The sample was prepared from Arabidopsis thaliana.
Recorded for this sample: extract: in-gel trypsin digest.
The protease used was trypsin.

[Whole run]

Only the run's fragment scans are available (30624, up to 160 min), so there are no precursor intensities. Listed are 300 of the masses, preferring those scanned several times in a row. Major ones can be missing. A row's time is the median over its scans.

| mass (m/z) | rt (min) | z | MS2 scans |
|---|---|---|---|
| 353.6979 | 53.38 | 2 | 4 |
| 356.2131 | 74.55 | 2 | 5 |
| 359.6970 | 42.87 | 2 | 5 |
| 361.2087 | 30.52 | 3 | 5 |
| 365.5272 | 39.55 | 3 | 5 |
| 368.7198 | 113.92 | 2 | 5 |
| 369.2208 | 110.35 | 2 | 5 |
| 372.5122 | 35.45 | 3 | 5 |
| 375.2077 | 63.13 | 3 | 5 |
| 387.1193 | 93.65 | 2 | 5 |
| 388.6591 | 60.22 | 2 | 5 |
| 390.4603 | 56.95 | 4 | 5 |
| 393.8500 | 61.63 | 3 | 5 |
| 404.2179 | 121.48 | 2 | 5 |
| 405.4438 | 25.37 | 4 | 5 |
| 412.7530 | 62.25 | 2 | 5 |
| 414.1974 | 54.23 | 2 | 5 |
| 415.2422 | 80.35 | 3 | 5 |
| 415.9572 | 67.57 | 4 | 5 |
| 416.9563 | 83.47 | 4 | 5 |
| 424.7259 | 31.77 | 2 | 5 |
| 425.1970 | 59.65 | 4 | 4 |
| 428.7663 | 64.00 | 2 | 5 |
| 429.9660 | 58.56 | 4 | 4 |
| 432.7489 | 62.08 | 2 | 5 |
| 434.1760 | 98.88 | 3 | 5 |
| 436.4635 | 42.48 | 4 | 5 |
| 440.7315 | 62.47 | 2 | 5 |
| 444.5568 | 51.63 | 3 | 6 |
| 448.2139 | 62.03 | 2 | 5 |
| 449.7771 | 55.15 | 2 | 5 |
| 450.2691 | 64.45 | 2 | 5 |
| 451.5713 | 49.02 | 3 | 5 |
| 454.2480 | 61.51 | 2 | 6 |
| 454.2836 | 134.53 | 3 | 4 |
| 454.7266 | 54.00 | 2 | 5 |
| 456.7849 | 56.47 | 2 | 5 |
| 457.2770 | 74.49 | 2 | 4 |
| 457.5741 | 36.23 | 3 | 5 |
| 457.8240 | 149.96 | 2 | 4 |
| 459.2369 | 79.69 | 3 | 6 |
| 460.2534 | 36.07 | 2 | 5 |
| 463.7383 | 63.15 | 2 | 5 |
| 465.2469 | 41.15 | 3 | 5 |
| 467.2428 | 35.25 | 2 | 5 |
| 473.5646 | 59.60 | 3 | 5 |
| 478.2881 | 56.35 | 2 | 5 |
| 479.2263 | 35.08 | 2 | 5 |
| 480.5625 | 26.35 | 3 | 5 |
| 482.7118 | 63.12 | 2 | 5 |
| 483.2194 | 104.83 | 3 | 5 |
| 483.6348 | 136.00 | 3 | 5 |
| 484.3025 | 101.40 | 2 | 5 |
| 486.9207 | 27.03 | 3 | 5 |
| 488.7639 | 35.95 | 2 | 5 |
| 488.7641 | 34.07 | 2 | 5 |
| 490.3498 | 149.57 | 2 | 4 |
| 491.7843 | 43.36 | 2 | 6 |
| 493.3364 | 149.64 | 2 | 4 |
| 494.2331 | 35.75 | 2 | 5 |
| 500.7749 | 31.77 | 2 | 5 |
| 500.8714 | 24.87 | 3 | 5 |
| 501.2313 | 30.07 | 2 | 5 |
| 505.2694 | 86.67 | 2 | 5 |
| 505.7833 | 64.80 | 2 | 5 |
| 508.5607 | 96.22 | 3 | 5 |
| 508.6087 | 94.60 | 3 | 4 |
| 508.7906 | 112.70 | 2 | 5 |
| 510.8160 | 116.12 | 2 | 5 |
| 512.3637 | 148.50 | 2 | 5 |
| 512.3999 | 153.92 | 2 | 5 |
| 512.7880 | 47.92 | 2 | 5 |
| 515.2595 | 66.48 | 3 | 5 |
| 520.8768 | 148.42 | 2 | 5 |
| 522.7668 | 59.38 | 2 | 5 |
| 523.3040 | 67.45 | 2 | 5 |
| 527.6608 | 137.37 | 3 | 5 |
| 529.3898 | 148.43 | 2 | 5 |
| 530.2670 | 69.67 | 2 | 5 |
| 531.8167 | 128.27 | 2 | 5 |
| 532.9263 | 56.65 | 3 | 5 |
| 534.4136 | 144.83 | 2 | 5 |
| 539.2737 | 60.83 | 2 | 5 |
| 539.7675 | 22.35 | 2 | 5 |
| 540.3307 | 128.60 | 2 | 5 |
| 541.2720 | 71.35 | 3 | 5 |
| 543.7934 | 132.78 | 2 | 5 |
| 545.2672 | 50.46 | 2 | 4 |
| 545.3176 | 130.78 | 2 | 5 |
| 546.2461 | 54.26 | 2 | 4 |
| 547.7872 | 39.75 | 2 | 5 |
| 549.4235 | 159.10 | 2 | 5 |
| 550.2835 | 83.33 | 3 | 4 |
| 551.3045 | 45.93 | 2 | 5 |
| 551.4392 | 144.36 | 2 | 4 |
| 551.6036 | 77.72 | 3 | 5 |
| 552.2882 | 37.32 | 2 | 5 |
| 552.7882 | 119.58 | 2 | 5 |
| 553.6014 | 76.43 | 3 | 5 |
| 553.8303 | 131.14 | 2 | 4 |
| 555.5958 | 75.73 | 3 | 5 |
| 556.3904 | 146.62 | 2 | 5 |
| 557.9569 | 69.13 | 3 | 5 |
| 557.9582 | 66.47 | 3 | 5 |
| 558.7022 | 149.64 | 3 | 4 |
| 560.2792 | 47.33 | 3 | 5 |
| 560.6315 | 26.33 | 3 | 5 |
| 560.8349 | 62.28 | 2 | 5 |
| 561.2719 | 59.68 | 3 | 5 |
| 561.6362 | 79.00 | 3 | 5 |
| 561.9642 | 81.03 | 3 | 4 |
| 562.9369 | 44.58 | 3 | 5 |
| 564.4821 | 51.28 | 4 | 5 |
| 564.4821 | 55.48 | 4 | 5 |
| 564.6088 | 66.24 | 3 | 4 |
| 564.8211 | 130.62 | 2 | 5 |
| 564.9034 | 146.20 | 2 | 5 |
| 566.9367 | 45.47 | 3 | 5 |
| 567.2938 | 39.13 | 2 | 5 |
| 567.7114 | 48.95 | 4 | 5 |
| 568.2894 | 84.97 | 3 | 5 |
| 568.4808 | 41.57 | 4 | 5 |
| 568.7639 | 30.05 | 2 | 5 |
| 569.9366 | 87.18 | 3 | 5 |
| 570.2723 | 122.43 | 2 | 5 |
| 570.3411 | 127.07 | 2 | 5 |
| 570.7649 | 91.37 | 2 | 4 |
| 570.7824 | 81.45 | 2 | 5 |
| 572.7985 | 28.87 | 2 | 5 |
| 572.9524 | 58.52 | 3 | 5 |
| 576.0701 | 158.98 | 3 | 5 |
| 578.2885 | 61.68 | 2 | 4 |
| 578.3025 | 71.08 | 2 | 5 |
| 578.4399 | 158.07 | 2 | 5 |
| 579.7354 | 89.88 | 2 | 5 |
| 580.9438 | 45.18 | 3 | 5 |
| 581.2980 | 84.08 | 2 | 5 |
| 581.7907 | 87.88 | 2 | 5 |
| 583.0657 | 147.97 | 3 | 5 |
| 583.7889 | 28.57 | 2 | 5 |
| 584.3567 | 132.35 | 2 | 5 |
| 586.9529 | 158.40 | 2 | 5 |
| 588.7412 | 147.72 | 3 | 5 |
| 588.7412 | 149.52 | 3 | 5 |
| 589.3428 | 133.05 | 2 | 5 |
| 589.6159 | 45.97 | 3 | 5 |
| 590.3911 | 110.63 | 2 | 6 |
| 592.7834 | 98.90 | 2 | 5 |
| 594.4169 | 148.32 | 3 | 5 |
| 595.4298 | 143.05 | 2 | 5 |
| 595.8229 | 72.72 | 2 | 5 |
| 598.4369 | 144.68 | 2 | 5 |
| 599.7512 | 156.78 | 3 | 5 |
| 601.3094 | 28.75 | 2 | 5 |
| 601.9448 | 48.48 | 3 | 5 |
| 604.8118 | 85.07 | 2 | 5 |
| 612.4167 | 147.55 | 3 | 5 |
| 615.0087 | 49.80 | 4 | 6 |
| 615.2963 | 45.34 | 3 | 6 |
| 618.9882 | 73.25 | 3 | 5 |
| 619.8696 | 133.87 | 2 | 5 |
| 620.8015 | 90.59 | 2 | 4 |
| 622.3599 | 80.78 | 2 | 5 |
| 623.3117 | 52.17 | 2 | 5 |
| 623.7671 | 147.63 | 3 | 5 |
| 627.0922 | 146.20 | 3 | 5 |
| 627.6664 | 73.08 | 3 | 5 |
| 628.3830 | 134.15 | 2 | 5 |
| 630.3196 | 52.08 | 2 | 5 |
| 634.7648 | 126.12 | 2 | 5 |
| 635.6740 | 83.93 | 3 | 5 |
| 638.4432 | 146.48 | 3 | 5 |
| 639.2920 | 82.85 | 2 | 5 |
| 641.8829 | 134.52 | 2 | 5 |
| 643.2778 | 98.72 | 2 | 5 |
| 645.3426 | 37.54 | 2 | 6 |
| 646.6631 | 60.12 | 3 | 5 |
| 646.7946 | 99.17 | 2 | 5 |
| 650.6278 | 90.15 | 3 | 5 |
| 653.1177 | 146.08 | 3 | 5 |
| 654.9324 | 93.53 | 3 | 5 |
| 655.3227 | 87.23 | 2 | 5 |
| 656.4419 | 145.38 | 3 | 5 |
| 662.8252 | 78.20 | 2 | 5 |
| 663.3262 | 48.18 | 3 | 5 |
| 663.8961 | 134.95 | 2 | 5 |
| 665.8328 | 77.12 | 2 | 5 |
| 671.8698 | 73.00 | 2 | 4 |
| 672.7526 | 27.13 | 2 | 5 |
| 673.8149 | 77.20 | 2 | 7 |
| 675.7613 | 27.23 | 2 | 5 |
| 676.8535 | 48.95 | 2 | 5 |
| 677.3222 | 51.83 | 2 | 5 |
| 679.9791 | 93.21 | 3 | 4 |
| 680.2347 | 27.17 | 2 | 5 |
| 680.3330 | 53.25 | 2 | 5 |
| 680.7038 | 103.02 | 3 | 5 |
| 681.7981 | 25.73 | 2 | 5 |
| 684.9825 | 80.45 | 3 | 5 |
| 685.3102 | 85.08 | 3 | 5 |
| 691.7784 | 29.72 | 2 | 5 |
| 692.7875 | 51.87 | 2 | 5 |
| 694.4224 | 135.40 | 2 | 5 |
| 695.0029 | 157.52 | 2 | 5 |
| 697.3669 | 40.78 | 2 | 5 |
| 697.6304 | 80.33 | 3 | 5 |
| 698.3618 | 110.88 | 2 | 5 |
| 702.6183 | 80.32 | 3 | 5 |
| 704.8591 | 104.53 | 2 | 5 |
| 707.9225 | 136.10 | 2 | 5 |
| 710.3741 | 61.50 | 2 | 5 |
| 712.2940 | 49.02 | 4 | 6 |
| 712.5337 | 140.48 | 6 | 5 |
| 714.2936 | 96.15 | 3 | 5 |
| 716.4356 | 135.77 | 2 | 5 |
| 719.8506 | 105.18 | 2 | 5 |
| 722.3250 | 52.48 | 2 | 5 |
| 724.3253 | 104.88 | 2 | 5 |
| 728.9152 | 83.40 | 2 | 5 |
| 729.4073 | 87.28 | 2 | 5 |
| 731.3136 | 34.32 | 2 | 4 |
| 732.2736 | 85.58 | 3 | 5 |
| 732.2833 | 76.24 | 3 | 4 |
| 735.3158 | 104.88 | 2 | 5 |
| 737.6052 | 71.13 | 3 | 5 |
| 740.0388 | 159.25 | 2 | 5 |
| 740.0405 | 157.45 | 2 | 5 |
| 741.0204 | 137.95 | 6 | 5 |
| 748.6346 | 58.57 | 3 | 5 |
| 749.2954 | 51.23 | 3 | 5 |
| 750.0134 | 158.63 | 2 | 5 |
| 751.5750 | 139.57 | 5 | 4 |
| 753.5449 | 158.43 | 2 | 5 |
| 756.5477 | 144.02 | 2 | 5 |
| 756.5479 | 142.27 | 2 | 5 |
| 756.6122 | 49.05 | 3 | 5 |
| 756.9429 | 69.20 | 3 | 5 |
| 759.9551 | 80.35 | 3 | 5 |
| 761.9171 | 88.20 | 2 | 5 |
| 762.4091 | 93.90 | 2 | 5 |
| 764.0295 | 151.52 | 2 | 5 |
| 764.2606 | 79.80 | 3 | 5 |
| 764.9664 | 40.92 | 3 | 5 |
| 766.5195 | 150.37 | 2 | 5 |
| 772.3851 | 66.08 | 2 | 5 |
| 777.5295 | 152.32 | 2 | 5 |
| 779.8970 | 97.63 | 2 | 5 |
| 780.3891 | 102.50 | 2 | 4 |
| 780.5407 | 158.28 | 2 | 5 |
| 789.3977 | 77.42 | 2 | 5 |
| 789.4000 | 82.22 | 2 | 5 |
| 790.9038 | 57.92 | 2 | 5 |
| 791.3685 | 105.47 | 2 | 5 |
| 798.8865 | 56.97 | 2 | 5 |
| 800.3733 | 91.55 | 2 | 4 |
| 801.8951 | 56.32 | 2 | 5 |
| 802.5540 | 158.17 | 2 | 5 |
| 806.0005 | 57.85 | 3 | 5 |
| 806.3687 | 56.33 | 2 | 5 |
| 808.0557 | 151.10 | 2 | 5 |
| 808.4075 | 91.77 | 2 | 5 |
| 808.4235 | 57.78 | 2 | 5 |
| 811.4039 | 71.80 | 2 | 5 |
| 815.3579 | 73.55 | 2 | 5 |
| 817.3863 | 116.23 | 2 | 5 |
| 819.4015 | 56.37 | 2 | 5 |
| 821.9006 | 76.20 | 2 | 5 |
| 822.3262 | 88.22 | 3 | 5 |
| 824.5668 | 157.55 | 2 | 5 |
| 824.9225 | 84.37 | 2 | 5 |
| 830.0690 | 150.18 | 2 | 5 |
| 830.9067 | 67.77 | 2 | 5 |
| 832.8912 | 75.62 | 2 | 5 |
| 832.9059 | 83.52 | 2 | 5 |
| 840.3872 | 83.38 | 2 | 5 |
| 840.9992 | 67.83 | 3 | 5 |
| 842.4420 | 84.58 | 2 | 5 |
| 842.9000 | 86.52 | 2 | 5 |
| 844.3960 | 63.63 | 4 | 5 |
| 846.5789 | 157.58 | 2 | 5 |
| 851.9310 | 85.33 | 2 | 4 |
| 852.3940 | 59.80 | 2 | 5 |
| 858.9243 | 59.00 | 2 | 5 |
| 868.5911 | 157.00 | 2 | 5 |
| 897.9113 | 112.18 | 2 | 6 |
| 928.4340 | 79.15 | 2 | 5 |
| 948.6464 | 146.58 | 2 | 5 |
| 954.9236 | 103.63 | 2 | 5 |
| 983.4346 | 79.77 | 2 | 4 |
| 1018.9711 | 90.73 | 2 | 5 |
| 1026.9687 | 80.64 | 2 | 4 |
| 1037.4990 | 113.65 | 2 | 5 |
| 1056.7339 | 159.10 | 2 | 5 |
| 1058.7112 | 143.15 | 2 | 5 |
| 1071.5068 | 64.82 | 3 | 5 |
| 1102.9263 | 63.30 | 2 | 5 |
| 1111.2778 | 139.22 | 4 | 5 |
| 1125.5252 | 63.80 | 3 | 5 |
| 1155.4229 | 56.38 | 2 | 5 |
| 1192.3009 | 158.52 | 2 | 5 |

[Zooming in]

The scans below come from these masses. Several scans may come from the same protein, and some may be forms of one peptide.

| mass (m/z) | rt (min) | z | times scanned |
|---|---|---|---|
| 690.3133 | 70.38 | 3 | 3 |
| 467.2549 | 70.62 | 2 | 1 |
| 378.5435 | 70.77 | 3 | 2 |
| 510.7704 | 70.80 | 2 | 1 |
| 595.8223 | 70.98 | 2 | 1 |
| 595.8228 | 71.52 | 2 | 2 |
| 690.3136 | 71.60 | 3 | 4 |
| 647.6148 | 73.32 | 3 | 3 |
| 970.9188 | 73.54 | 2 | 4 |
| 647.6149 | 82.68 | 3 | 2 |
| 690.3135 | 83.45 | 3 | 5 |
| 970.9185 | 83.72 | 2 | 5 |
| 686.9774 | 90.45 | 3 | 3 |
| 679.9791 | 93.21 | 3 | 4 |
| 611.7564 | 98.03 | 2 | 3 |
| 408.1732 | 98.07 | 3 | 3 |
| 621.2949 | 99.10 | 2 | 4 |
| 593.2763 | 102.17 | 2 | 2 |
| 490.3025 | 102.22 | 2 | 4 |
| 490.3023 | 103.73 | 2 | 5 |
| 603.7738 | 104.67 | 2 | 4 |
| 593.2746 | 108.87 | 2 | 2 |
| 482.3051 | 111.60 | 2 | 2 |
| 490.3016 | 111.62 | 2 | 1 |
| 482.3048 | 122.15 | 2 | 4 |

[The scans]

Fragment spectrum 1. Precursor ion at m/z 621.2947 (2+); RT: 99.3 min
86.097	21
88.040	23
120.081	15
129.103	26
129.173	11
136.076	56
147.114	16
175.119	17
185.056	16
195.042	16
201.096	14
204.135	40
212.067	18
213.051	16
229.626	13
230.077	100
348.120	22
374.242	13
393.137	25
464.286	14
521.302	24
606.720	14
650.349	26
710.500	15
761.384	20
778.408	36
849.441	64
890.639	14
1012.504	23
Best hit: DNYAQE[+57.0215]FGIK (0.60); else DNYAQEFGIK[+57.0215] (0.05)
These differ only in where the modification sits.
Interpreted peaks (best match): 86.10 -> Imm-L/I | 88.04 -> a1 | 120.08 -> Imm-F | 129.10 -> y1-H2O | 136.08 -> Imm-Y | 147.11 -> y1 | 212.07 -> b2-H2O | 213.05 -> b2-NH3 | 230.08 -> b2 | 393.14 -> b3 | 464.29 -> y4 | 650.35 -> y5 | 761.38 -> y6-NH3 | 778.41 -> y6 | 849.44 -> y7 | 1012.50 -> y8

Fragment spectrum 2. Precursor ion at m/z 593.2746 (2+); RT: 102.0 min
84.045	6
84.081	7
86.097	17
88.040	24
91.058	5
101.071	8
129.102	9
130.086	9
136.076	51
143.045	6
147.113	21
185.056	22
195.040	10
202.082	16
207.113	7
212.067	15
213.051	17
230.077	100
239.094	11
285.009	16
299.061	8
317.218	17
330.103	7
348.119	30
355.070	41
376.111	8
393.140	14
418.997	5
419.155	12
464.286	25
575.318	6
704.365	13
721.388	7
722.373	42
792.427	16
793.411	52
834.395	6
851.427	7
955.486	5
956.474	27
Best hit: DNYAQ[+0.9840]EFGIK (0.95)
Interpreted peaks: 84.05 -> Imm-E-H2O | 84.08 -> Imm-K-NH3 | 86.10 -> Imm-L/I | 88.04 -> a1 | 129.10 -> y1-H2O | 130.09 -> y1-NH3 | 136.08 -> Imm-Y | 147.11 -> y1 | 202.08 -> a2 | 212.07 -> b2-H2O | 213.05 -> b2-NH3 | 230.08 -> b2 | 317.22 -> y3 | 376.11 -> b3-NH3 | 393.14 -> b3 | 464.29 -> y4 | 575.32 -> y5-H2O | 704.37 -> y6-H2O | 722.37 -> y6 | 793.41 -> y7 | 956.47 -> y8

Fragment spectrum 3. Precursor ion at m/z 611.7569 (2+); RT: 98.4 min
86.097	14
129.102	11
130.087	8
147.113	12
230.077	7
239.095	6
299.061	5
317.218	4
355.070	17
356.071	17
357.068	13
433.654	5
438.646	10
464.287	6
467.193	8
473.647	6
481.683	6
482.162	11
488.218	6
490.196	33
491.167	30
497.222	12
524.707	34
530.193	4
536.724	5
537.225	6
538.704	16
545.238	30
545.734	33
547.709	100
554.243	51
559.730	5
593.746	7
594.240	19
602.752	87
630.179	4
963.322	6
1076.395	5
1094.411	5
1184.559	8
Against scan 2, this peptide measures about 36.96 Da heavier. The peaks in common include scan 2's b2, y1, y3 and y4.
Best hit: DNYAQEFGIK + a calcium ion in place of two protons (+37.947 Da) (site open) (0.90)
Interpreted peaks: 86.10 -> Imm-L/I | 129.10 -> y1-H2O | 130.09 -> y1-NH3 | 147.11 -> y1 | 230.08 -> b2 | 317.22 -> y3 | 464.29 -> y4 | 488.22 -> y8-H2O++ | 497.22 -> y8++ | 545.24 -> y9-H2O++ | 545.73 -> y9-NH3++ | 554.24 -> y9++ | 602.75 -> precursor-H2O++ | 963.32 -> b8 | 1076.40 -> b9

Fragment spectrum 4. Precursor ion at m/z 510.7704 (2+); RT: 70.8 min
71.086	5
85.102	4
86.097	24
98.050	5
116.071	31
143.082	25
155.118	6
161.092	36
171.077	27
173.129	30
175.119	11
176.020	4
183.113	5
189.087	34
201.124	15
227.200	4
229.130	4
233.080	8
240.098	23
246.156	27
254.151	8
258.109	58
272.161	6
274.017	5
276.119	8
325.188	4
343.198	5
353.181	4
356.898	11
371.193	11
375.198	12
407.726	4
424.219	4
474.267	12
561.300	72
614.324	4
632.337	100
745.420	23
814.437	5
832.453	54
Best hit: STSLASVEAR (0.99)
Interpreted peaks: 86.10 -> Imm-L/I | 161.09 -> a2 | 171.08 -> b2-H2O | 173.13 -> SL-CO internal | 175.12 -> y1 | 183.11 -> SL-H2O internal | 189.09 -> b2 | 201.12 -> SL internal | 229.13 -> y2-NH3 | 246.16 -> y2 | 254.15 -> SLA-H2O internal | 258.11 -> b3-H2O | 272.16 -> SLA internal | 276.12 -> b3 | 371.19 -> b4-H2O | 375.20 -> y3 | 407.73 -> y8-H2O++ | 474.27 -> y4 | 561.30 -> y5 | 614.32 -> y6-H2O | 632.34 -> y6 | 745.42 -> y7 | 814.44 -> y8-H2O | 832.45 -> y8

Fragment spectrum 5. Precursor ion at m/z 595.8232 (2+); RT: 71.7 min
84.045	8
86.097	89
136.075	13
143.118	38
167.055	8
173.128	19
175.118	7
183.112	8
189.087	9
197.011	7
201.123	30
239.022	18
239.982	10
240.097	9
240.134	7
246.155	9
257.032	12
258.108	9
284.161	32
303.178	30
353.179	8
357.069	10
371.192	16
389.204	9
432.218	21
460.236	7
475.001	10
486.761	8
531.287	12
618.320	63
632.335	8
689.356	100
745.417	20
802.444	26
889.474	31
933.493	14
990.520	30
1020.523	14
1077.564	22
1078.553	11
Compared with scan 4, this peptide measures about 170.11 Da heavier. The peaks in common include scan 4's y1 and y2. Moved by the same mass: that scan's y6 to 802.44 (y7 here).
Best hit: ISTSLASVE[+57.0215]AR (0.75)
Interpreted peaks: 86.10 -> Imm-L/I | 173.13 -> a2 | 175.12 -> y1 | 183.11 -> b2-H2O | 189.09 -> ST internal | 201.12 -> b2 | 240.10 -> E[+57.0215]A-H2O internal | 246.16 -> y2 | 258.11 -> E[+57.0215]A internal | 284.16 -> b3-H2O | 371.19 -> b4-H2O | 389.20 -> b4 | 432.22 -> y3 | 486.76 -> y9-H2O++ | 531.29 -> y4 | 618.32 -> y5 | 689.36 -> y6 | 802.44 -> y7 | 889.47 -> y8 | 990.52 -> y9

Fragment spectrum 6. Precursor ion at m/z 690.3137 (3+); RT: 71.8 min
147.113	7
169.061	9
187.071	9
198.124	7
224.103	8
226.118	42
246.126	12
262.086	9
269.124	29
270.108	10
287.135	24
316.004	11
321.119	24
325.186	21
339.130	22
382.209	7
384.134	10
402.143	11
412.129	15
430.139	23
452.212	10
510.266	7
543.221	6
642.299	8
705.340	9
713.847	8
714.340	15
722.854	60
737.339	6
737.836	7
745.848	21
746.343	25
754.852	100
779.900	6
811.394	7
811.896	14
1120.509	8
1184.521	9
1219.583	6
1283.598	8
Best hit: EGTC[+57.0215]LPQVGQWNM[+15.9949]M[+31.9898]NKK (0.15); else EGTC[+57.0215]LPQVGQW[+31.9898]NM[+15.9949]MNKK (0.15); else EGTC[+57.0215]LPQVGQW[+31.9898]NMM[+15.9949]NKK (0.10)
These differ only in where the modification sits.
Interpreted peaks (best match): 147.11 -> y1 | 169.06 -> b2-H2O | 187.07 -> b2 | 270.11 -> b3-H2O | 325.19 -> PQV internal | 382.21 -> PQVG internal | 430.14 -> b4-H2O | 510.27 -> PQVGQ internal | 543.22 -> b5-H2O | 642.30 -> y10++ | 722.85 -> y12-CH4SO++ | 746.34 -> y12-NH3++ | 754.85 -> y12++ | 811.39 -> y13++ | 1184.52 -> y9 | 1219.58 -> y10-CH4SO | 1283.60 -> y10

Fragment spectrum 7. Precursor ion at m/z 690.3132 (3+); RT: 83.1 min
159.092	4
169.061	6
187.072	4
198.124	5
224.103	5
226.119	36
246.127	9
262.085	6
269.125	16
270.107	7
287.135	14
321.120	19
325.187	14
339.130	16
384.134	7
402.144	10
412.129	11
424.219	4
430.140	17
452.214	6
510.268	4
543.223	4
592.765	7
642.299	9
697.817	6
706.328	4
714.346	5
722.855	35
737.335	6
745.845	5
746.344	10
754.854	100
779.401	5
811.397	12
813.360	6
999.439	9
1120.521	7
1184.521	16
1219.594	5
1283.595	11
Best hit: EGTC[+57.0215]LPQVGQWNM[+15.9949]M[+31.9898]NKK (0.85)
Interpreted peaks: 159.09 -> Imm-W | 169.06 -> b2-H2O | 187.07 -> b2 | 198.12 -> PQ-CO internal | 226.12 -> PQ internal | 262.09 -> TC[+57.0215] internal | 270.11 -> b3-H2O | 325.19 -> PQV internal | 430.14 -> b4-H2O | 510.27 -> PQVGQ internal | 543.22 -> b5-H2O | 592.77 -> y9++ | 642.30 -> y10++ | 697.82 -> y11-NH3++ | 706.33 -> y11++ | 722.86 -> y12-CH4SO++ | 746.34 -> y12-NH3++ | 754.85 -> y12++ | 779.40 -> y13-CH4SO++ | 811.40 -> y13++ | 813.36 -> y6 | 999.44 -> y7 | 1120.52 -> y9-CH4SO | 1184.52 -> y9 | 1219.59 -> y10-CH4SO | 1283.60 -> y10

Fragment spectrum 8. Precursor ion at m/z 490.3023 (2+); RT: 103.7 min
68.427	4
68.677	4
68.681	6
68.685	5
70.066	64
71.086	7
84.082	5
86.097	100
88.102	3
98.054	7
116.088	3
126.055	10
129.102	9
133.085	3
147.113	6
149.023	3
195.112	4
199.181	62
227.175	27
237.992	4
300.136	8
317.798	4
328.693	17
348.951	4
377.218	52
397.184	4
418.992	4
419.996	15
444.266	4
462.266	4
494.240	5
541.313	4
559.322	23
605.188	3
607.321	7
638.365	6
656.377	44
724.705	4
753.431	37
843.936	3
Best hit: ILPPPW[+15.9949]LK (0.70)
Interpreted peaks: 70.07 -> Imm-P | 84.08 -> Imm-K-NH3 | 86.10 -> Imm-L/I | 129.10 -> y1-H2O | 147.11 -> y1 | 195.11 -> PP internal | 199.18 -> a2 | 227.18 -> b2 | 300.14 -> PW[+15.9949] internal | 328.69 -> y5++ | 377.22 -> y6++ | 397.18 -> PPW[+15.9949] internal | 462.27 -> y3 | 494.24 -> PPPW[+15.9949] internal | 541.31 -> y4-H2O | 559.32 -> y4 | 607.32 -> PPPW[+15.9949]L internal | 656.38 -> y5 | 753.43 -> y6

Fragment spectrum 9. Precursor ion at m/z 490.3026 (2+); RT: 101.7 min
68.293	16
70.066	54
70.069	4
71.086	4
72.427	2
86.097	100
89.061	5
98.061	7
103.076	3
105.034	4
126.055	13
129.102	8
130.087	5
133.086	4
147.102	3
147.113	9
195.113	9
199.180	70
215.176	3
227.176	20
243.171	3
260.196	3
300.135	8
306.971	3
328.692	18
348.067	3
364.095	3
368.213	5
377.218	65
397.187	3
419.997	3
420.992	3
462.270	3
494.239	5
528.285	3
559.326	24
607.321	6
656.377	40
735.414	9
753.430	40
Best hit: ILPPPW[+15.9949]LK (0.70)
Interpreted peaks: 70.07 -> Imm-P | 86.10 -> Imm-L/I | 129.10 -> y1-H2O | 130.09 -> y1-NH3 | 147.11 -> y1 | 195.11 -> PP internal | 199.18 -> a2 | 227.18 -> b2 | 243.17 -> y2-NH3 | 260.20 -> y2 | 300.14 -> PW[+15.9949] internal | 328.69 -> y5++ | 377.22 -> y6++ | 397.19 -> PPW[+15.9949] internal | 462.27 -> y3 | 494.24 -> PPPW[+15.9949] internal | 559.33 -> y4 | 607.32 -> PPPW[+15.9949]L internal | 656.38 -> y5 | 753.43 -> y6

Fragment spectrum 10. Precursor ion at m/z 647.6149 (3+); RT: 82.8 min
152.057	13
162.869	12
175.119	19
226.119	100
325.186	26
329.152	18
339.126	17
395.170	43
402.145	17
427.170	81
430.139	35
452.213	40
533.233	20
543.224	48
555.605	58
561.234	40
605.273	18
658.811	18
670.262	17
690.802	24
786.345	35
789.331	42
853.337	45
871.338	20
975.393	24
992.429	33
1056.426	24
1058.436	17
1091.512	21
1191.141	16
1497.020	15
Best hit: EGTC[+57.0215]LPQVGQWNM[+15.9949]M[+31.9898]NK (0.15); else EGTC[+57.0215]LPQVGQW[+31.9898]NM[+15.9949]MNK (0.10); else EGTC[+57.0215]LPQVGQW[+31.9898]NMM[+15.9949]NK (0.10)
These differ only in where the modification sits.
Interpreted peaks (best match): 325.19 -> PQV internal | 430.14 -> b4-H2O | 543.22 -> b5-H2O | 561.23 -> b5 | 690.80 -> y11++ | 786.35 -> b7 | 871.34 -> y6 | 992.43 -> y8-CH4SO | 1056.43 -> y8

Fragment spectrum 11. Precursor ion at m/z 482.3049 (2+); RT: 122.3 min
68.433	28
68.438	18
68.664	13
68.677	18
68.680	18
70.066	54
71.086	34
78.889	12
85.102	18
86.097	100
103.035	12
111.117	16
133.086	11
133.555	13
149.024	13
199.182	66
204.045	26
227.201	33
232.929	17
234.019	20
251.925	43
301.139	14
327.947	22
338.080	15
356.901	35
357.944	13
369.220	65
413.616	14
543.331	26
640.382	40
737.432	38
Best hit: ILPPPWLK (0.60)
Interpreted peaks: 70.07 -> Imm-P | 86.10 -> Imm-L/I | 199.18 -> a2 | 369.22 -> y6++ | 543.33 -> y4 | 640.38 -> y5 | 737.43 -> y6

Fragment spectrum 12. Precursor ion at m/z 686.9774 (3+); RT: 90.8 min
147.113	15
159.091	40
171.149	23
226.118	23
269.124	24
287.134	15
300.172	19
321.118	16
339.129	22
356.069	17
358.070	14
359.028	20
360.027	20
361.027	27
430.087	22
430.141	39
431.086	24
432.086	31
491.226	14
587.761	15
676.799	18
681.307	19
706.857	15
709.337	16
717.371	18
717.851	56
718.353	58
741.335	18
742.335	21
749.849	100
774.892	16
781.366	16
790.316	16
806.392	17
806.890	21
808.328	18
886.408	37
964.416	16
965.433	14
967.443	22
Best hit: unassigned

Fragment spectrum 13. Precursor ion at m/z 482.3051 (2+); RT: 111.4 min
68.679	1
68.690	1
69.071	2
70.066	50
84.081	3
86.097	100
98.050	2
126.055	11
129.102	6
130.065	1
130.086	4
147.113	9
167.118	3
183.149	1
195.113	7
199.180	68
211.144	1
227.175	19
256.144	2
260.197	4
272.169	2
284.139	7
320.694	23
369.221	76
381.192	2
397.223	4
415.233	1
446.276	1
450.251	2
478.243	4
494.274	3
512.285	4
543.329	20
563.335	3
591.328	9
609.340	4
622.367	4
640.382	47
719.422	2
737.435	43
Best hit: ILPPPWLK (0.95)
Interpreted peaks: 70.07 -> Imm-P | 84.08 -> Imm-K-NH3 | 86.10 -> Imm-L/I | 129.10 -> y1-H2O | 130.09 -> y1-NH3 | 147.11 -> y1 | 167.12 -> PP-CO internal | 183.15 -> LP-CO internal | 195.11 -> PP internal | 199.18 -> a2 | 211.14 -> LP internal | 227.18 -> b2 | 256.14 -> PW-CO internal | 260.20 -> y2 | 272.17 -> y4++ | 284.14 -> PW internal | 320.69 -> y5++ | 369.22 -> y6++ | 381.19 -> PPW internal | 397.22 -> PWL internal | 446.28 -> y3 | 478.24 -> PPPW internal | 494.27 -> PPWL internal | 543.33 -> y4 | 591.33 -> PPPWL internal | 640.38 -> y5 | 737.44 -> y6

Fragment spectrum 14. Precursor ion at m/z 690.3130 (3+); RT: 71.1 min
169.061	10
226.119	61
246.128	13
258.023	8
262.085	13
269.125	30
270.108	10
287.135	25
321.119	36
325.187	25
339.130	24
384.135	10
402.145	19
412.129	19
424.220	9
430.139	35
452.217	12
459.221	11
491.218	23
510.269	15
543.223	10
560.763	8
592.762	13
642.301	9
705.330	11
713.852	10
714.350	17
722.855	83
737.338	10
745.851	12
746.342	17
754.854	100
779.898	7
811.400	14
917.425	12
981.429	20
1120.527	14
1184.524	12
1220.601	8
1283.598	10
Best hit: EGTC[+57.0215]LPQVGQWNM[+15.9949]M[+31.9898]NKK (0.15); else EGTC[+57.0215]LPQVGQW[+31.9898]NM[+15.9949]MNKK (0.15); else EGTC[+57.0215]LPQVGQW[+31.9898]NMM[+15.9949]NKK (0.10)
These differ only in where the modification sits.
Interpreted peaks (best match): 169.06 -> b2-H2O | 270.11 -> b3-H2O | 325.19 -> PQV internal | 430.14 -> b4-H2O | 510.27 -> PQVGQ internal | 543.22 -> b5-H2O | 560.76 -> y9-CH4SO++ | 592.76 -> y9++ | 642.30 -> y10++ | 722.86 -> y12-CH4SO++ | 746.34 -> y12-NH3++ | 754.85 -> y12++ | 811.40 -> y13++ | 1120.53 -> y9-CH4SO | 1184.52 -> y9 | 1283.60 -> y10

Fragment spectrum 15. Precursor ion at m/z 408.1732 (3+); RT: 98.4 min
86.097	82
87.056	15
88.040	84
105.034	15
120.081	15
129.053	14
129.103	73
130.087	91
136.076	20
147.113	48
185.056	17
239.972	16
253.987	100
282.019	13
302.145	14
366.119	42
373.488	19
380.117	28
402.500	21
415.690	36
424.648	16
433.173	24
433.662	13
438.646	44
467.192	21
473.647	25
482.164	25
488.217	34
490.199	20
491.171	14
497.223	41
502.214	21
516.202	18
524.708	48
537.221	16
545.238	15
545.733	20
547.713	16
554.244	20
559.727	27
Best hit: DNYAQEFGIK, carrying a calcium ion in place of two protons (+37.947 Da) at an undetermined site (0.40)
Interpreted peaks: 86.10 -> Imm-L/I | 87.06 -> Imm-N | 88.04 -> a1 | 120.08 -> Imm-F | 129.10 -> y1-H2O | 130.09 -> y1-NH3 | 136.08 -> Imm-Y | 147.11 -> y1 | 402.50 -> precursor-NH3+++ | 415.69 -> y7++ | 488.22 -> y8-H2O++ | 497.22 -> y8++ | 545.24 -> y9-H2O++ | 545.73 -> y9-NH3++ | 554.24 -> y9++

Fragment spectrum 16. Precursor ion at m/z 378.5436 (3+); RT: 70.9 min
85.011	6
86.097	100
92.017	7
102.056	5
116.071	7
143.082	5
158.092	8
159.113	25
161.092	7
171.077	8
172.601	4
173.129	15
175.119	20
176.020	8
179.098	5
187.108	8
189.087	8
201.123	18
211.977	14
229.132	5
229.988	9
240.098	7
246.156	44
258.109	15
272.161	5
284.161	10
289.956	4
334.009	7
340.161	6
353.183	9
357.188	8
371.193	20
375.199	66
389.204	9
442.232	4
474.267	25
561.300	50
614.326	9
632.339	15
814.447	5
Against scan 4, this peptide measures about 113.08 Da heavier. Shared peaks include scan 4's y1, y2, y3, y4, y5 and y6. Shifted by that mass: that scan's b3 to 389.20 (b4 here).
Best hit: ISTSLASVEAR (0.99)
Interpreted peaks: 86.10 -> Imm-L/I | 102.06 -> Imm-E | 158.09 -> y1-NH3 | 159.11 -> SV-CO internal | 161.09 -> ST-CO internal | 171.08 -> ST-H2O internal | 173.13 -> a2 | 175.12 -> y1 | 179.10 -> y3-H2O++ | 187.11 -> SV internal | 189.09 -> ST internal | 201.12 -> b2 | 229.13 -> y2-NH3 | 246.16 -> y2 | 272.16 -> SLA internal | 284.16 -> b3-H2O | 357.19 -> y3-H2O | 371.19 -> b4-H2O | 375.20 -> y3 | 389.20 -> b4 | 474.27 -> y4 | 561.30 -> y5 | 614.33 -> y6-H2O | 632.34 -> y6 | 814.45 -> y8-H2O

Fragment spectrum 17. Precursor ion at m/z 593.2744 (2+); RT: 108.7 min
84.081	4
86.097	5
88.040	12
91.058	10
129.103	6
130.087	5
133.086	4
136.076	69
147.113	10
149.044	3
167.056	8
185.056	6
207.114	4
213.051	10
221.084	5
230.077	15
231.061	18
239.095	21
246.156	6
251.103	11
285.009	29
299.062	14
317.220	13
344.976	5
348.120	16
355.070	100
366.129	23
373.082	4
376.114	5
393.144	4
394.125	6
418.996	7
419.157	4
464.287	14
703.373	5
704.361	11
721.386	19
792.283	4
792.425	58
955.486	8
Same precursor as scan 2, but 7 min later. A modification may sit on another residue here, which would move the fragments between the two sites. Shared peaks include that scan's y1, y3 and y4.
Best hit: DN[+0.9840]YAQEFGIK (0.98)
Interpreted peaks: 84.08 -> Imm-K-NH3 | 86.10 -> Imm-L/I | 88.04 -> a1 | 129.10 -> y1-H2O | 130.09 -> y1-NH3 | 136.08 -> Imm-Y | 147.11 -> y1 | 213.05 -> b2-H2O | 231.06 -> b2 | 317.22 -> y3 | 366.13 -> a3 | 376.11 -> b3-H2O | 394.13 -> b3 | 464.29 -> y4 | 703.37 -> y6-H2O | 704.36 -> y6-NH3 | 721.39 -> y6 | 792.43 -> y7 | 955.49 -> y8

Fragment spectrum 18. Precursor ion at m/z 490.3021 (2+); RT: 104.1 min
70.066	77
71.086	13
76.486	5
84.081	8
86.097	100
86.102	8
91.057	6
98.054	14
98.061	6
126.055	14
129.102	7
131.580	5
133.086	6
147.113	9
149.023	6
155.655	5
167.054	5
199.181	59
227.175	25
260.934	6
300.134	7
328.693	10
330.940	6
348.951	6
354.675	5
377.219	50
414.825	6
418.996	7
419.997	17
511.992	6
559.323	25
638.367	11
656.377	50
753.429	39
Best hit: ILPPPW[+15.9949]LK (0.50); else ILPPP[+15.9949]WLK (0.20)
These differ only in where the modification sits.
Interpreted peaks (best match): 70.07 -> Imm-P | 84.08 -> Imm-K-NH3 | 86.10 -> Imm-L/I | 129.10 -> y1-H2O | 147.11 -> y1 | 199.18 -> a2 | 227.18 -> b2 | 300.13 -> PW[+15.9949] internal | 328.69 -> y5++ | 377.22 -> y6++ | 559.32 -> y4 | 656.38 -> y5 | 753.43 -> y6

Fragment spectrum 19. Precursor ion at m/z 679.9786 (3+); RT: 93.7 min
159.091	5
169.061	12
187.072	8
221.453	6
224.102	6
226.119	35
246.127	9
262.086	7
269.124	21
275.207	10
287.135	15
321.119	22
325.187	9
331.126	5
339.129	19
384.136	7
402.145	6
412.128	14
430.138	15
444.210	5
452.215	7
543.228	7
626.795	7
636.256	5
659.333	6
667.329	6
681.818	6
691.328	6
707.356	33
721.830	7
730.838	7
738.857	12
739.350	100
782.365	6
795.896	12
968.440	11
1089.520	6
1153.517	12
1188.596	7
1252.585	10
Compared with scan 7, this peptide measures about 31.00 Da lighter. The peaks in common include scan 7's b2. Shifted by that mass, divided by the ion's charge: that scan's y6 to 782.37, y7 to 968.44, y9 to 1153.52, y10 to 1252.59, y10++ to 626.80.
Best hit: EGTC[+57.0215]LPQVGQWN[+0.9840]M[+15.9949]MNKK (0.50); else EGTC[+57.0215]LPQVGQWN[+0.9840]MM[+15.9949]NKK (0.45)
These differ only in where the modification sits.
Interpreted peaks (best match): 159.09 -> Imm-W | 169.06 -> b2-H2O | 187.07 -> b2 | 226.12 -> PQ internal | 262.09 -> TC[+57.0215] internal | 275.21 -> y2 | 325.19 -> PQV internal | 430.14 -> b4-H2O | 543.23 -> b5-H2O | 626.80 -> y10++ | 667.33 -> y5 | 707.36 -> y12-CH4SO++ | 730.84 -> y12-NH3++ | 739.35 -> y12++ | 782.37 -> y6 | 795.90 -> y13++ | 968.44 -> y7 | 1089.52 -> y9-CH4SO | 1153.52 -> y9 | 1252.59 -> y10

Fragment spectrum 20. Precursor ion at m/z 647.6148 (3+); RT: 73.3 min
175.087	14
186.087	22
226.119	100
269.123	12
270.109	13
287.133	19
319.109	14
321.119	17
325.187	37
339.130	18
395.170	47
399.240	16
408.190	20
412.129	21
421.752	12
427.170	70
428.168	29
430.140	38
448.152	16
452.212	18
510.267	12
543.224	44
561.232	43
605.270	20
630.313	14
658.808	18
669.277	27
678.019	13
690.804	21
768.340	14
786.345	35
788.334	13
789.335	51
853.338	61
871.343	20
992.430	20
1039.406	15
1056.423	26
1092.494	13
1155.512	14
Best hit: EGTC[+57.0215]LPQVGQWNM[+31.9898]M[+15.9949]NK (0.20); else EGTC[+57.0215]LPQVGQW[+31.9898]NMM[+15.9949]NK (0.20)
These differ only in where the modification sits.
Interpreted peaks (best match): 270.11 -> b3-H2O | 319.11 -> GTC[+57.0215] internal | 325.19 -> PQV internal | 408.19 -> y3 | 430.14 -> b4-H2O | 448.15 -> b4 | 510.27 -> PQVGQ internal | 543.22 -> b5-H2O | 561.23 -> b5 | 658.81 -> y11-CH4SO++ | 690.80 -> y11++ | 768.34 -> b7-H2O | 786.35 -> b7 | 871.34 -> y6 | 992.43 -> y8-CH4SO | 1039.41 -> y8-NH3 | 1056.42 -> y8

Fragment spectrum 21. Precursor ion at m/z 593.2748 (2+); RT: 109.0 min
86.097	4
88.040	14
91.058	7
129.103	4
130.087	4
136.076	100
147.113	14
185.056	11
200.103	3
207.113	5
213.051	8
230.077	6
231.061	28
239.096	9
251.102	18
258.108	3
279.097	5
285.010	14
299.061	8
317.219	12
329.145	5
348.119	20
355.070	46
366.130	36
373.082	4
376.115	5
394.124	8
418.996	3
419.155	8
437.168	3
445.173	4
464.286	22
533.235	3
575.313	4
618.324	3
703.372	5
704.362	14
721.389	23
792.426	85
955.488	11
The same precursor as scan 2, but 7 min later. A modification may sit on another residue here, which would move the fragments between the two sites. Shared peaks include scan 2's y1, y3 and y4.
Best hit: DN[+0.9840]YAQEFGIK (0.98)
Interpreted peaks: 86.10 -> Imm-L/I | 88.04 -> a1 | 129.10 -> y1-H2O | 130.09 -> y1-NH3 | 136.08 -> Imm-Y | 147.11 -> y1 | 200.10 -> AQ internal | 213.05 -> b2-H2O | 231.06 -> b2 | 251.10 -> N[+0.9840]Y-CO internal | 258.11 -> QE internal | 279.10 -> N[+0.9840]Y internal | 317.22 -> y3 | 329.15 -> AQE internal | 366.13 -> a3 | 376.12 -> b3-H2O | 394.12 -> b3 | 464.29 -> y4 | 575.31 -> y5-H2O | 703.37 -> y6-H2O | 704.36 -> y6-NH3 | 721.39 -> y6 | 792.43 -> y7 | 955.49 -> y8

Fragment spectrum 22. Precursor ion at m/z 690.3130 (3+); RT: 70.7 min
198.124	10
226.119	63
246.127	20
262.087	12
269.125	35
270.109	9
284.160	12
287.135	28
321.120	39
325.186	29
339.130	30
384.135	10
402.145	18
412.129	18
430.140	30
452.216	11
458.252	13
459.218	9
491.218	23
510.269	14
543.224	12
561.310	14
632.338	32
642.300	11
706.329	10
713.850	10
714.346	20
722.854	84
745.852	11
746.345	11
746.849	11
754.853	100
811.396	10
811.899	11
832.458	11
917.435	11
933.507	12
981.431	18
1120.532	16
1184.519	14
Best hit: EGTC[+57.0215]LPQVGQW[+31.9898]NM[+15.9949]MNKK (0.15); else EGTC[+57.0215]LPQVGQWNM[+31.9898]M[+15.9949]NKK (0.15); else EGTC[+57.0215]LPQVGQW[+31.9898]NMM[+15.9949]NKK (0.10)
These differ only in where the modification sits.
Interpreted peaks (best match): 270.11 -> b3-H2O | 325.19 -> PQV internal | 430.14 -> b4-H2O | 510.27 -> PQVGQ internal | 543.22 -> b5-H2O | 642.30 -> y10++ | 706.33 -> y11++ | 722.85 -> y12-CH4SO++ | 746.35 -> y12-NH3++ | 746.85 -> y12-NH3++ isotope | 754.85 -> y12++ | 811.40 -> y13++ | 811.90 -> y13++ isotope | 1184.52 -> y9

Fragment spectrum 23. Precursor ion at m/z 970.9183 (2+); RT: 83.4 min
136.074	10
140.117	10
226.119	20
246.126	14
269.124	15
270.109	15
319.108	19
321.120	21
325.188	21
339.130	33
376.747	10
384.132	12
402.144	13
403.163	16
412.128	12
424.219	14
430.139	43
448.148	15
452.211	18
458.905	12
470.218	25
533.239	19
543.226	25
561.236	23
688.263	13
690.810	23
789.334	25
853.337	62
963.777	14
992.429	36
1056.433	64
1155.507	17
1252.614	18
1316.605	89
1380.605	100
Best hit: EGTC[+57.0215]LPQVGQW[+31.9898]NM[+15.9949]MNK (0.15); else EGTC[+57.0215]LPQVGQWNM[+15.9949]M[+31.9898]NK (0.15); else EGTC[+57.0215]LPQVGQW[+31.9898]NMM[+15.9949]NK (0.10)
These differ only in where the modification sits.
Interpreted peaks (best match): 270.11 -> b3-H2O | 319.11 -> GTC[+57.0215] internal | 325.19 -> PQV internal | 430.14 -> b4-H2O | 448.15 -> b4 | 533.24 -> a5 | 543.23 -> b5-H2O | 561.24 -> b5 | 690.81 -> y11++ | 992.43 -> y8-CH4SO | 1056.43 -> y8 | 1155.51 -> y9 | 1316.61 -> y11-CH4SO | 1380.61 -> y11

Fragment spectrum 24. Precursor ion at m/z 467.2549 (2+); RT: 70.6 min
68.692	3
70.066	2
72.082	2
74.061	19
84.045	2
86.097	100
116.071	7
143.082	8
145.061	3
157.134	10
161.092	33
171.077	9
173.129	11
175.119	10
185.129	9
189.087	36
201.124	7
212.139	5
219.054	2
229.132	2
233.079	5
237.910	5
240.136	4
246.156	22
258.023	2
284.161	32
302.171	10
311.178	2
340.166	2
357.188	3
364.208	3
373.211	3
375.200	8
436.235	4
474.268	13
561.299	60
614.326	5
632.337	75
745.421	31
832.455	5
Compared with scan 4, the neutral mass is about 87.03 Da lighter. Shared peaks include that scan's y1, y2, y3, y4, y5, y6, y7 and y8. Shifted by that mass: that scan's b3 to 189.09 (b2 here).
Best hit: TSLASVEAR (0.99)
Interpreted peaks: 72.08 -> Imm-V | 74.06 -> a1 | 84.05 -> Imm-E-H2O | 86.10 -> Imm-L/I | 157.13 -> LA-CO internal | 161.09 -> a2 | 171.08 -> b2-H2O | 173.13 -> SL-CO internal | 175.12 -> y1 | 185.13 -> LA internal | 189.09 -> b2 | 201.12 -> SL internal | 229.13 -> y2-NH3 | 246.16 -> y2 | 284.16 -> b3-H2O | 302.17 -> b3 | 357.19 -> y3-H2O | 364.21 -> y7-H2O++ | 373.21 -> b4 | 375.20 -> y3 | 474.27 -> y4 | 561.30 -> y5 | 614.33 -> y6-H2O | 632.34 -> y6 | 745.42 -> y7 | 832.46 -> y8

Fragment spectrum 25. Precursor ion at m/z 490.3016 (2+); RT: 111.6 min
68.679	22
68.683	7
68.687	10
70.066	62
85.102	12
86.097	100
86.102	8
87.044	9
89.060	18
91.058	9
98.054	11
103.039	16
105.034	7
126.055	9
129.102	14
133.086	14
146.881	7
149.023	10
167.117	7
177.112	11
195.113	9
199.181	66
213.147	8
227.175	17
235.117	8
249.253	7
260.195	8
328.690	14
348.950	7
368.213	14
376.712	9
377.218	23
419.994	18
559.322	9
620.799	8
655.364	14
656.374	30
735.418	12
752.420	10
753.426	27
Best hit: ILPPPW[+15.9949]LK (0.40); else ILPPP[+15.9949]WLK (0.20)
These differ only in where the modification sits.
Interpreted peaks (best match): 70.07 -> Imm-P | 86.10 -> Imm-L/I | 129.10 -> y1-H2O | 167.12 -> PP-CO internal | 195.11 -> PP internal | 199.18 -> a2 | 227.18 -> b2 | 260.20 -> y2 | 328.69 -> y5++ | 377.22 -> y6++ | 559.32 -> y4 | 656.37 -> y5 | 753.43 -> y6

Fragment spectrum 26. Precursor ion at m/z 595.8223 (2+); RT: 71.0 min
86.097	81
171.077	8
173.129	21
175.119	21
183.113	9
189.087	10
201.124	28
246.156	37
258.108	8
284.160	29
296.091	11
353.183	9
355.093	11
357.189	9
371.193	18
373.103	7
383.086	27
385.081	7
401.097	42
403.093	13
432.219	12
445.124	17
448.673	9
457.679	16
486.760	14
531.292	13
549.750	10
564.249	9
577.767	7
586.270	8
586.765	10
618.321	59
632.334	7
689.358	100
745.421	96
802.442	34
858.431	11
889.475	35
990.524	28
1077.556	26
Against scan 16, the neutral mass is about 57.02 Da heavier. The peaks in common include scan 16's b2, y1 and y2. Shifted by that mass: that scan's y3 to 432.22, y4 to 531.29, y5 to 618.32, y6 to 689.36.
Best hit: ISTSLASVE[+57.0215]AR (0.90)
Interpreted peaks: 86.10 -> Imm-L/I | 171.08 -> ST-H2O internal | 173.13 -> a2 | 175.12 -> y1 | 183.11 -> b2-H2O | 189.09 -> ST internal | 201.12 -> b2 | 246.16 -> y2 | 258.11 -> E[+57.0215]A internal | 284.16 -> b3-H2O | 371.19 -> b4-H2O | 432.22 -> y3 | 486.76 -> y9-H2O++ | 531.29 -> y4 | 618.32 -> y5 | 689.36 -> y6 | 802.44 -> y7 | 889.48 -> y8 | 990.52 -> y9 | 1077.56 -> y10

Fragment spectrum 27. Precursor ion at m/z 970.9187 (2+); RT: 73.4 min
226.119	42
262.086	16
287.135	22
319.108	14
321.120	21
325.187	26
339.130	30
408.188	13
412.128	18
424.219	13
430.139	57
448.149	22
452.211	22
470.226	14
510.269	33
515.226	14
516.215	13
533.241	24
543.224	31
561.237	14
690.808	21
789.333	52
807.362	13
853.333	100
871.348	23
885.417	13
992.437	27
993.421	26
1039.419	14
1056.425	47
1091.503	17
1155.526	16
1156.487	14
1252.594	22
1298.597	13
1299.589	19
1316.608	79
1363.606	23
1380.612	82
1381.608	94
Best hit: EGTC[+57.0215]LPQVGQWNM[+31.9898]M[+15.9949]NK (0.20); else EGTC[+57.0215]LPQVGQW[+31.9898]NMM[+15.9949]NK (0.15)
These differ only in where the modification sits.
Interpreted peaks (best match): 319.11 -> GTC[+57.0215] internal | 325.19 -> PQV internal | 408.19 -> y3 | 430.14 -> b4-H2O | 448.15 -> b4 | 510.27 -> PQVGQ internal | 533.24 -> a5 | 543.22 -> b5-H2O | 561.24 -> b5 | 690.81 -> y11++ | 871.35 -> y6 | 885.42 -> b8 | 1056.43 -> y8 | 1091.50 -> y9-CH4SO | 1316.61 -> y11-CH4SO | 1380.61 -> y11 | 1381.61 -> y11 isotope

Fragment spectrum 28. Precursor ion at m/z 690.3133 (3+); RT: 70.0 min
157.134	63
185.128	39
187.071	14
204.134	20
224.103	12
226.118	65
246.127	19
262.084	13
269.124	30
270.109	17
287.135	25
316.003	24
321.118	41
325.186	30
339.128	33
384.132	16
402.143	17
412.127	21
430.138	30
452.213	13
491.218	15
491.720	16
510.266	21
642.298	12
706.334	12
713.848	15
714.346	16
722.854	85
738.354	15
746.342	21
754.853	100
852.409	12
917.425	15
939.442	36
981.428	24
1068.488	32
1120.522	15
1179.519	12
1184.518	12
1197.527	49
Best hit: EGTC[+57.0215]LPQVGQWNM[+31.9898]M[+15.9949]NKK (0.15); else EGTC[+57.0215]LPQVGQW[+31.9898]NM[+15.9949]MNKK (0.15); else EGTC[+57.0215]LPQVGQW[+31.9898]NMM[+15.9949]NKK (0.10)
These differ only in where the modification sits.
Interpreted peaks (best match): 187.07 -> b2 | 270.11 -> b3-H2O | 325.19 -> PQV internal | 430.14 -> b4-H2O | 510.27 -> PQVGQ internal | 642.30 -> y10++ | 706.33 -> y11++ | 722.85 -> y12-CH4SO++ | 746.34 -> y12-NH3++ | 754.85 -> y12++ | 1120.52 -> y9-CH4SO | 1184.52 -> y9

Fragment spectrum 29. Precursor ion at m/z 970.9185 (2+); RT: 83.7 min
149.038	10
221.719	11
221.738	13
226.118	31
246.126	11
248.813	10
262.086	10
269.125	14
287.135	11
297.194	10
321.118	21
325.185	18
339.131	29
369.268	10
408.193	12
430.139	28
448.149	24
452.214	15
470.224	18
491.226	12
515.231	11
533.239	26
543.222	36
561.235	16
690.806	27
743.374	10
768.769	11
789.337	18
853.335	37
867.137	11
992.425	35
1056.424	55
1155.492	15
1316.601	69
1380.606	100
Best hit: EGTC[+57.0215]LPQVGQW[+31.9898]NMM[+15.9949]NK (0.20); else EGTC[+57.0215]LPQVGQWNM[+31.9898]M[+15.9949]NK (0.15)
These differ only in where the modification sits.
Interpreted peaks (best match): 325.19 -> PQV internal | 408.19 -> y3 | 430.14 -> b4-H2O | 448.15 -> b4 | 533.24 -> a5 | 543.22 -> b5-H2O | 561.24 -> b5 | 690.81 -> y11++ | 992.43 -> y8-CH4SO | 1056.42 -> y8 | 1155.49 -> y9 | 1316.60 -> y11-CH4SO | 1380.61 -> y11

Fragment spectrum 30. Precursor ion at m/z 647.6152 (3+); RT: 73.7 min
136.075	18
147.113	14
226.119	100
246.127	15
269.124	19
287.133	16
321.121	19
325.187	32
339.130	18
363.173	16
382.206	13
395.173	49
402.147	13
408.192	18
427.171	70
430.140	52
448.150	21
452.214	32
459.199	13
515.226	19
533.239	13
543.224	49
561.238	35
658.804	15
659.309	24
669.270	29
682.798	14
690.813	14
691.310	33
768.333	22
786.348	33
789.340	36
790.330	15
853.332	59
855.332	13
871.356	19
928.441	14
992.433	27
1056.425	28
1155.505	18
Best hit: EGTC[+57.0215]LPQVGQWNM[+31.9898]M[+15.9949]NK (0.20); else EGTC[+57.0215]LPQVGQW[+31.9898]NMM[+15.9949]NK (0.20)
These differ only in where the modification sits.
Interpreted peaks (best match): 147.11 -> y1 | 325.19 -> PQV internal | 408.19 -> y3 | 430.14 -> b4-H2O | 448.15 -> b4 | 533.24 -> a5 | 543.22 -> b5-H2O | 561.24 -> b5 | 658.80 -> y11-CH4SO++ | 659.31 -> y11-CH4SO++ isotope | 690.81 -> y11++ | 768.33 -> b7-H2O | 786.35 -> b7 | 871.36 -> y6 | 992.43 -> y8-CH4SO | 1056.43 -> y8 | 1155.51 -> y9

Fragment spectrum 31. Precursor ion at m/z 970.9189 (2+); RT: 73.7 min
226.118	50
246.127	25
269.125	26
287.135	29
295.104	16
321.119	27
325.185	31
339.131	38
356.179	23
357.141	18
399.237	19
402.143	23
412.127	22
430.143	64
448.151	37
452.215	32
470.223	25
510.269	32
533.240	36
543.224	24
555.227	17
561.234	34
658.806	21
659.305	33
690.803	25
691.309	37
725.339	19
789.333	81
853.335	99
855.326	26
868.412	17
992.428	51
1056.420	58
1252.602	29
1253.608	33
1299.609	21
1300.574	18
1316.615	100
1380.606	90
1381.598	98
Best hit: EGTC[+57.0215]LPQVGQWNM[+15.9949]M[+31.9898]NK (0.15); else EGTC[+57.0215]LPQVGQW[+31.9898]NM[+15.9949]MNK (0.10); else EGTC[+57.0215]LPQVGQW[+31.9898]NMM[+15.9949]NK (0.10)
These differ only in where the modification sits.
Interpreted peaks (best match): 325.19 -> PQV internal | 430.14 -> b4-H2O | 448.15 -> b4 | 510.27 -> PQVGQ internal | 533.24 -> a5 | 543.22 -> b5-H2O | 561.23 -> b5 | 658.81 -> y11-CH4SO++ | 659.31 -> y11-CH4SO++ isotope | 690.80 -> y11++ | 691.31 -> y11++ isotope | 992.43 -> y8-CH4SO | 1056.42 -> y8 | 1380.61 -> y11 | 1381.60 -> y11 isotope

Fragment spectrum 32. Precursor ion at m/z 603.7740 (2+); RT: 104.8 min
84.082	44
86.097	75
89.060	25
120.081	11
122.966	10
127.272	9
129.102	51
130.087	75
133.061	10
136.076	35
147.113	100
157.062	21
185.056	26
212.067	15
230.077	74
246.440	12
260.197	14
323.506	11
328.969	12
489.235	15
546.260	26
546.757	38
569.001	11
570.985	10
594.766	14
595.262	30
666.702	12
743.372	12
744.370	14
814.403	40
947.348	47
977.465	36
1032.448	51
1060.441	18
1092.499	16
Compared with scan 3, the neutral mass is about 15.97 Da lighter. Shared peaks include that scan's b2 and y1. Shifted by that mass, divided by the ion's charge: that scan's b8 to 947.35, b9 to 1060.44, y8++ to 489.24, y9++ to 546.26.
Best hit: DNYAQEFGIK + a sodium ion in place of a proton (+21.982 Da) (site open) (0.90)
Interpreted peaks: 84.08 -> Imm-K-NH3 | 86.10 -> Imm-L/I | 120.08 -> Imm-F | 129.10 -> y1-H2O | 130.09 -> y1-NH3 | 136.08 -> Imm-Y | 147.11 -> y1 | 212.07 -> b2-H2O | 230.08 -> b2 | 260.20 -> y2 | 489.24 -> y8++ | 546.26 -> y9++ | 594.77 -> precursor-H2O++ | 595.26 -> precursor-NH3++ | 743.37 -> y6 | 814.40 -> y7 | 947.35 -> b8 | 977.47 -> y8 | 1060.44 -> b9

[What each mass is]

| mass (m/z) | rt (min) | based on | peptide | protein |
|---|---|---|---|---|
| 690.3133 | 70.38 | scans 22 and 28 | EGTC[+57.0215]LPQVGQWNM[+31.9898]M[+15.9949]NKK (only a guess) | AGO1, if the peptide is right |
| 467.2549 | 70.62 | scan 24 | TSLASVEAR | AGO1 |
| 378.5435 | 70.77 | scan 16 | ISTSLASVEAR | AGO1 |
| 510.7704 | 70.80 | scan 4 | STSLASVEAR | AGO1 |
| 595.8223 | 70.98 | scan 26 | ISTSLASVE[+57.0215]AR | AGO1 |
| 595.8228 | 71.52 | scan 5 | ISTSLASVE[+57.0215]AR (uncertain) | AGO1, if the peptide is right |
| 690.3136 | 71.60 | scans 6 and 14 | EGTC[+57.0215]LPQVGQWNM[+15.9949]M[+31.9898]NKK (only a guess) | AGO1, if the peptide is right |
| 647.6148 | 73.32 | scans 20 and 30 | EGTC[+57.0215]LPQVGQWNM[+31.9898]M[+15.9949]NK (only a guess) | AGO1, if the peptide is right |
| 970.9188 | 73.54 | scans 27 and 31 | EGTC[+57.0215]LPQVGQWNM[+31.9898]M[+15.9949]NK (only a guess) | AGO1, if the peptide is right |
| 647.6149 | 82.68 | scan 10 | EGTC[+57.0215]LPQVGQWNM[+15.9949]M[+31.9898]NK (only a guess) | AGO1, if the peptide is right |
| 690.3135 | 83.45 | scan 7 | EGTC[+57.0215]LPQVGQWNM[+15.9949]M[+31.9898]NKK | AGO1 |
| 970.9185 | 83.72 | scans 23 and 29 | EGTC[+57.0215]LPQVGQW[+31.9898]NMM[+15.9949]NK (only a guess) | AGO1, if the peptide is right |
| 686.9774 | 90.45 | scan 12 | unassigned | - |
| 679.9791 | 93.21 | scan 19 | EGTC[+57.0215]LPQVGQWN[+0.9840]M[+15.9949]MNKK (site uncertain) | AGO1 |
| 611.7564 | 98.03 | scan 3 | DNYAQEFGIK plus a calcium ion in place of two protons (+37.947 Da), site not determined | AGO1 |
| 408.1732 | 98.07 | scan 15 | DNYAQEFGIK with a calcium ion in place of two protons (+37.947 Da); the site is not settled (only a guess) | AGO1, if the peptide is right |
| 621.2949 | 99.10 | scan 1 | DNYAQE[+57.0215]FGIK (uncertain) | AGO1, if the peptide is right |
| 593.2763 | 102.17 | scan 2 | DNYAQ[+0.9840]EFGIK | AGO1 |
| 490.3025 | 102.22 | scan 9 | ILPPPW[+15.9949]LK (uncertain) | AGO1, if the peptide is right |
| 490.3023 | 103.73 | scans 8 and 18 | ILPPPW[+15.9949]LK (uncertain) | AGO1, if the peptide is right |
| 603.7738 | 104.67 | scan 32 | DNYAQEFGIK with a sodium ion in place of a proton (+21.982 Da); the site is not settled | AGO1 |
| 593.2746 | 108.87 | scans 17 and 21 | DN[+0.9840]YAQEFGIK | AGO1 |
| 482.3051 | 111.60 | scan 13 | ILPPPWLK | AGO1 |
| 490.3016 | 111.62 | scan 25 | ILPPPW[+15.9949]LK (only a guess) | AGO1, if the peptide is right |
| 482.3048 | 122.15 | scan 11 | ILPPPWLK (uncertain) | AGO1, if the peptide is right |

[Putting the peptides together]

- Scans 2, 3, 4, 7, 13, 16, 17, 19, 21, 24, 26 and 32: 6 peptides of Protein argonaute 1 (AGO1, O04379). These scans cover residues 544-572 and 579-595 of its 1048 residues. Scans 1, 5, 6, 8, 9, 10, 11, 14, 15, 18, 20, 22, 23, 25, 27, 28, 29, 30 and 31 may belong here too.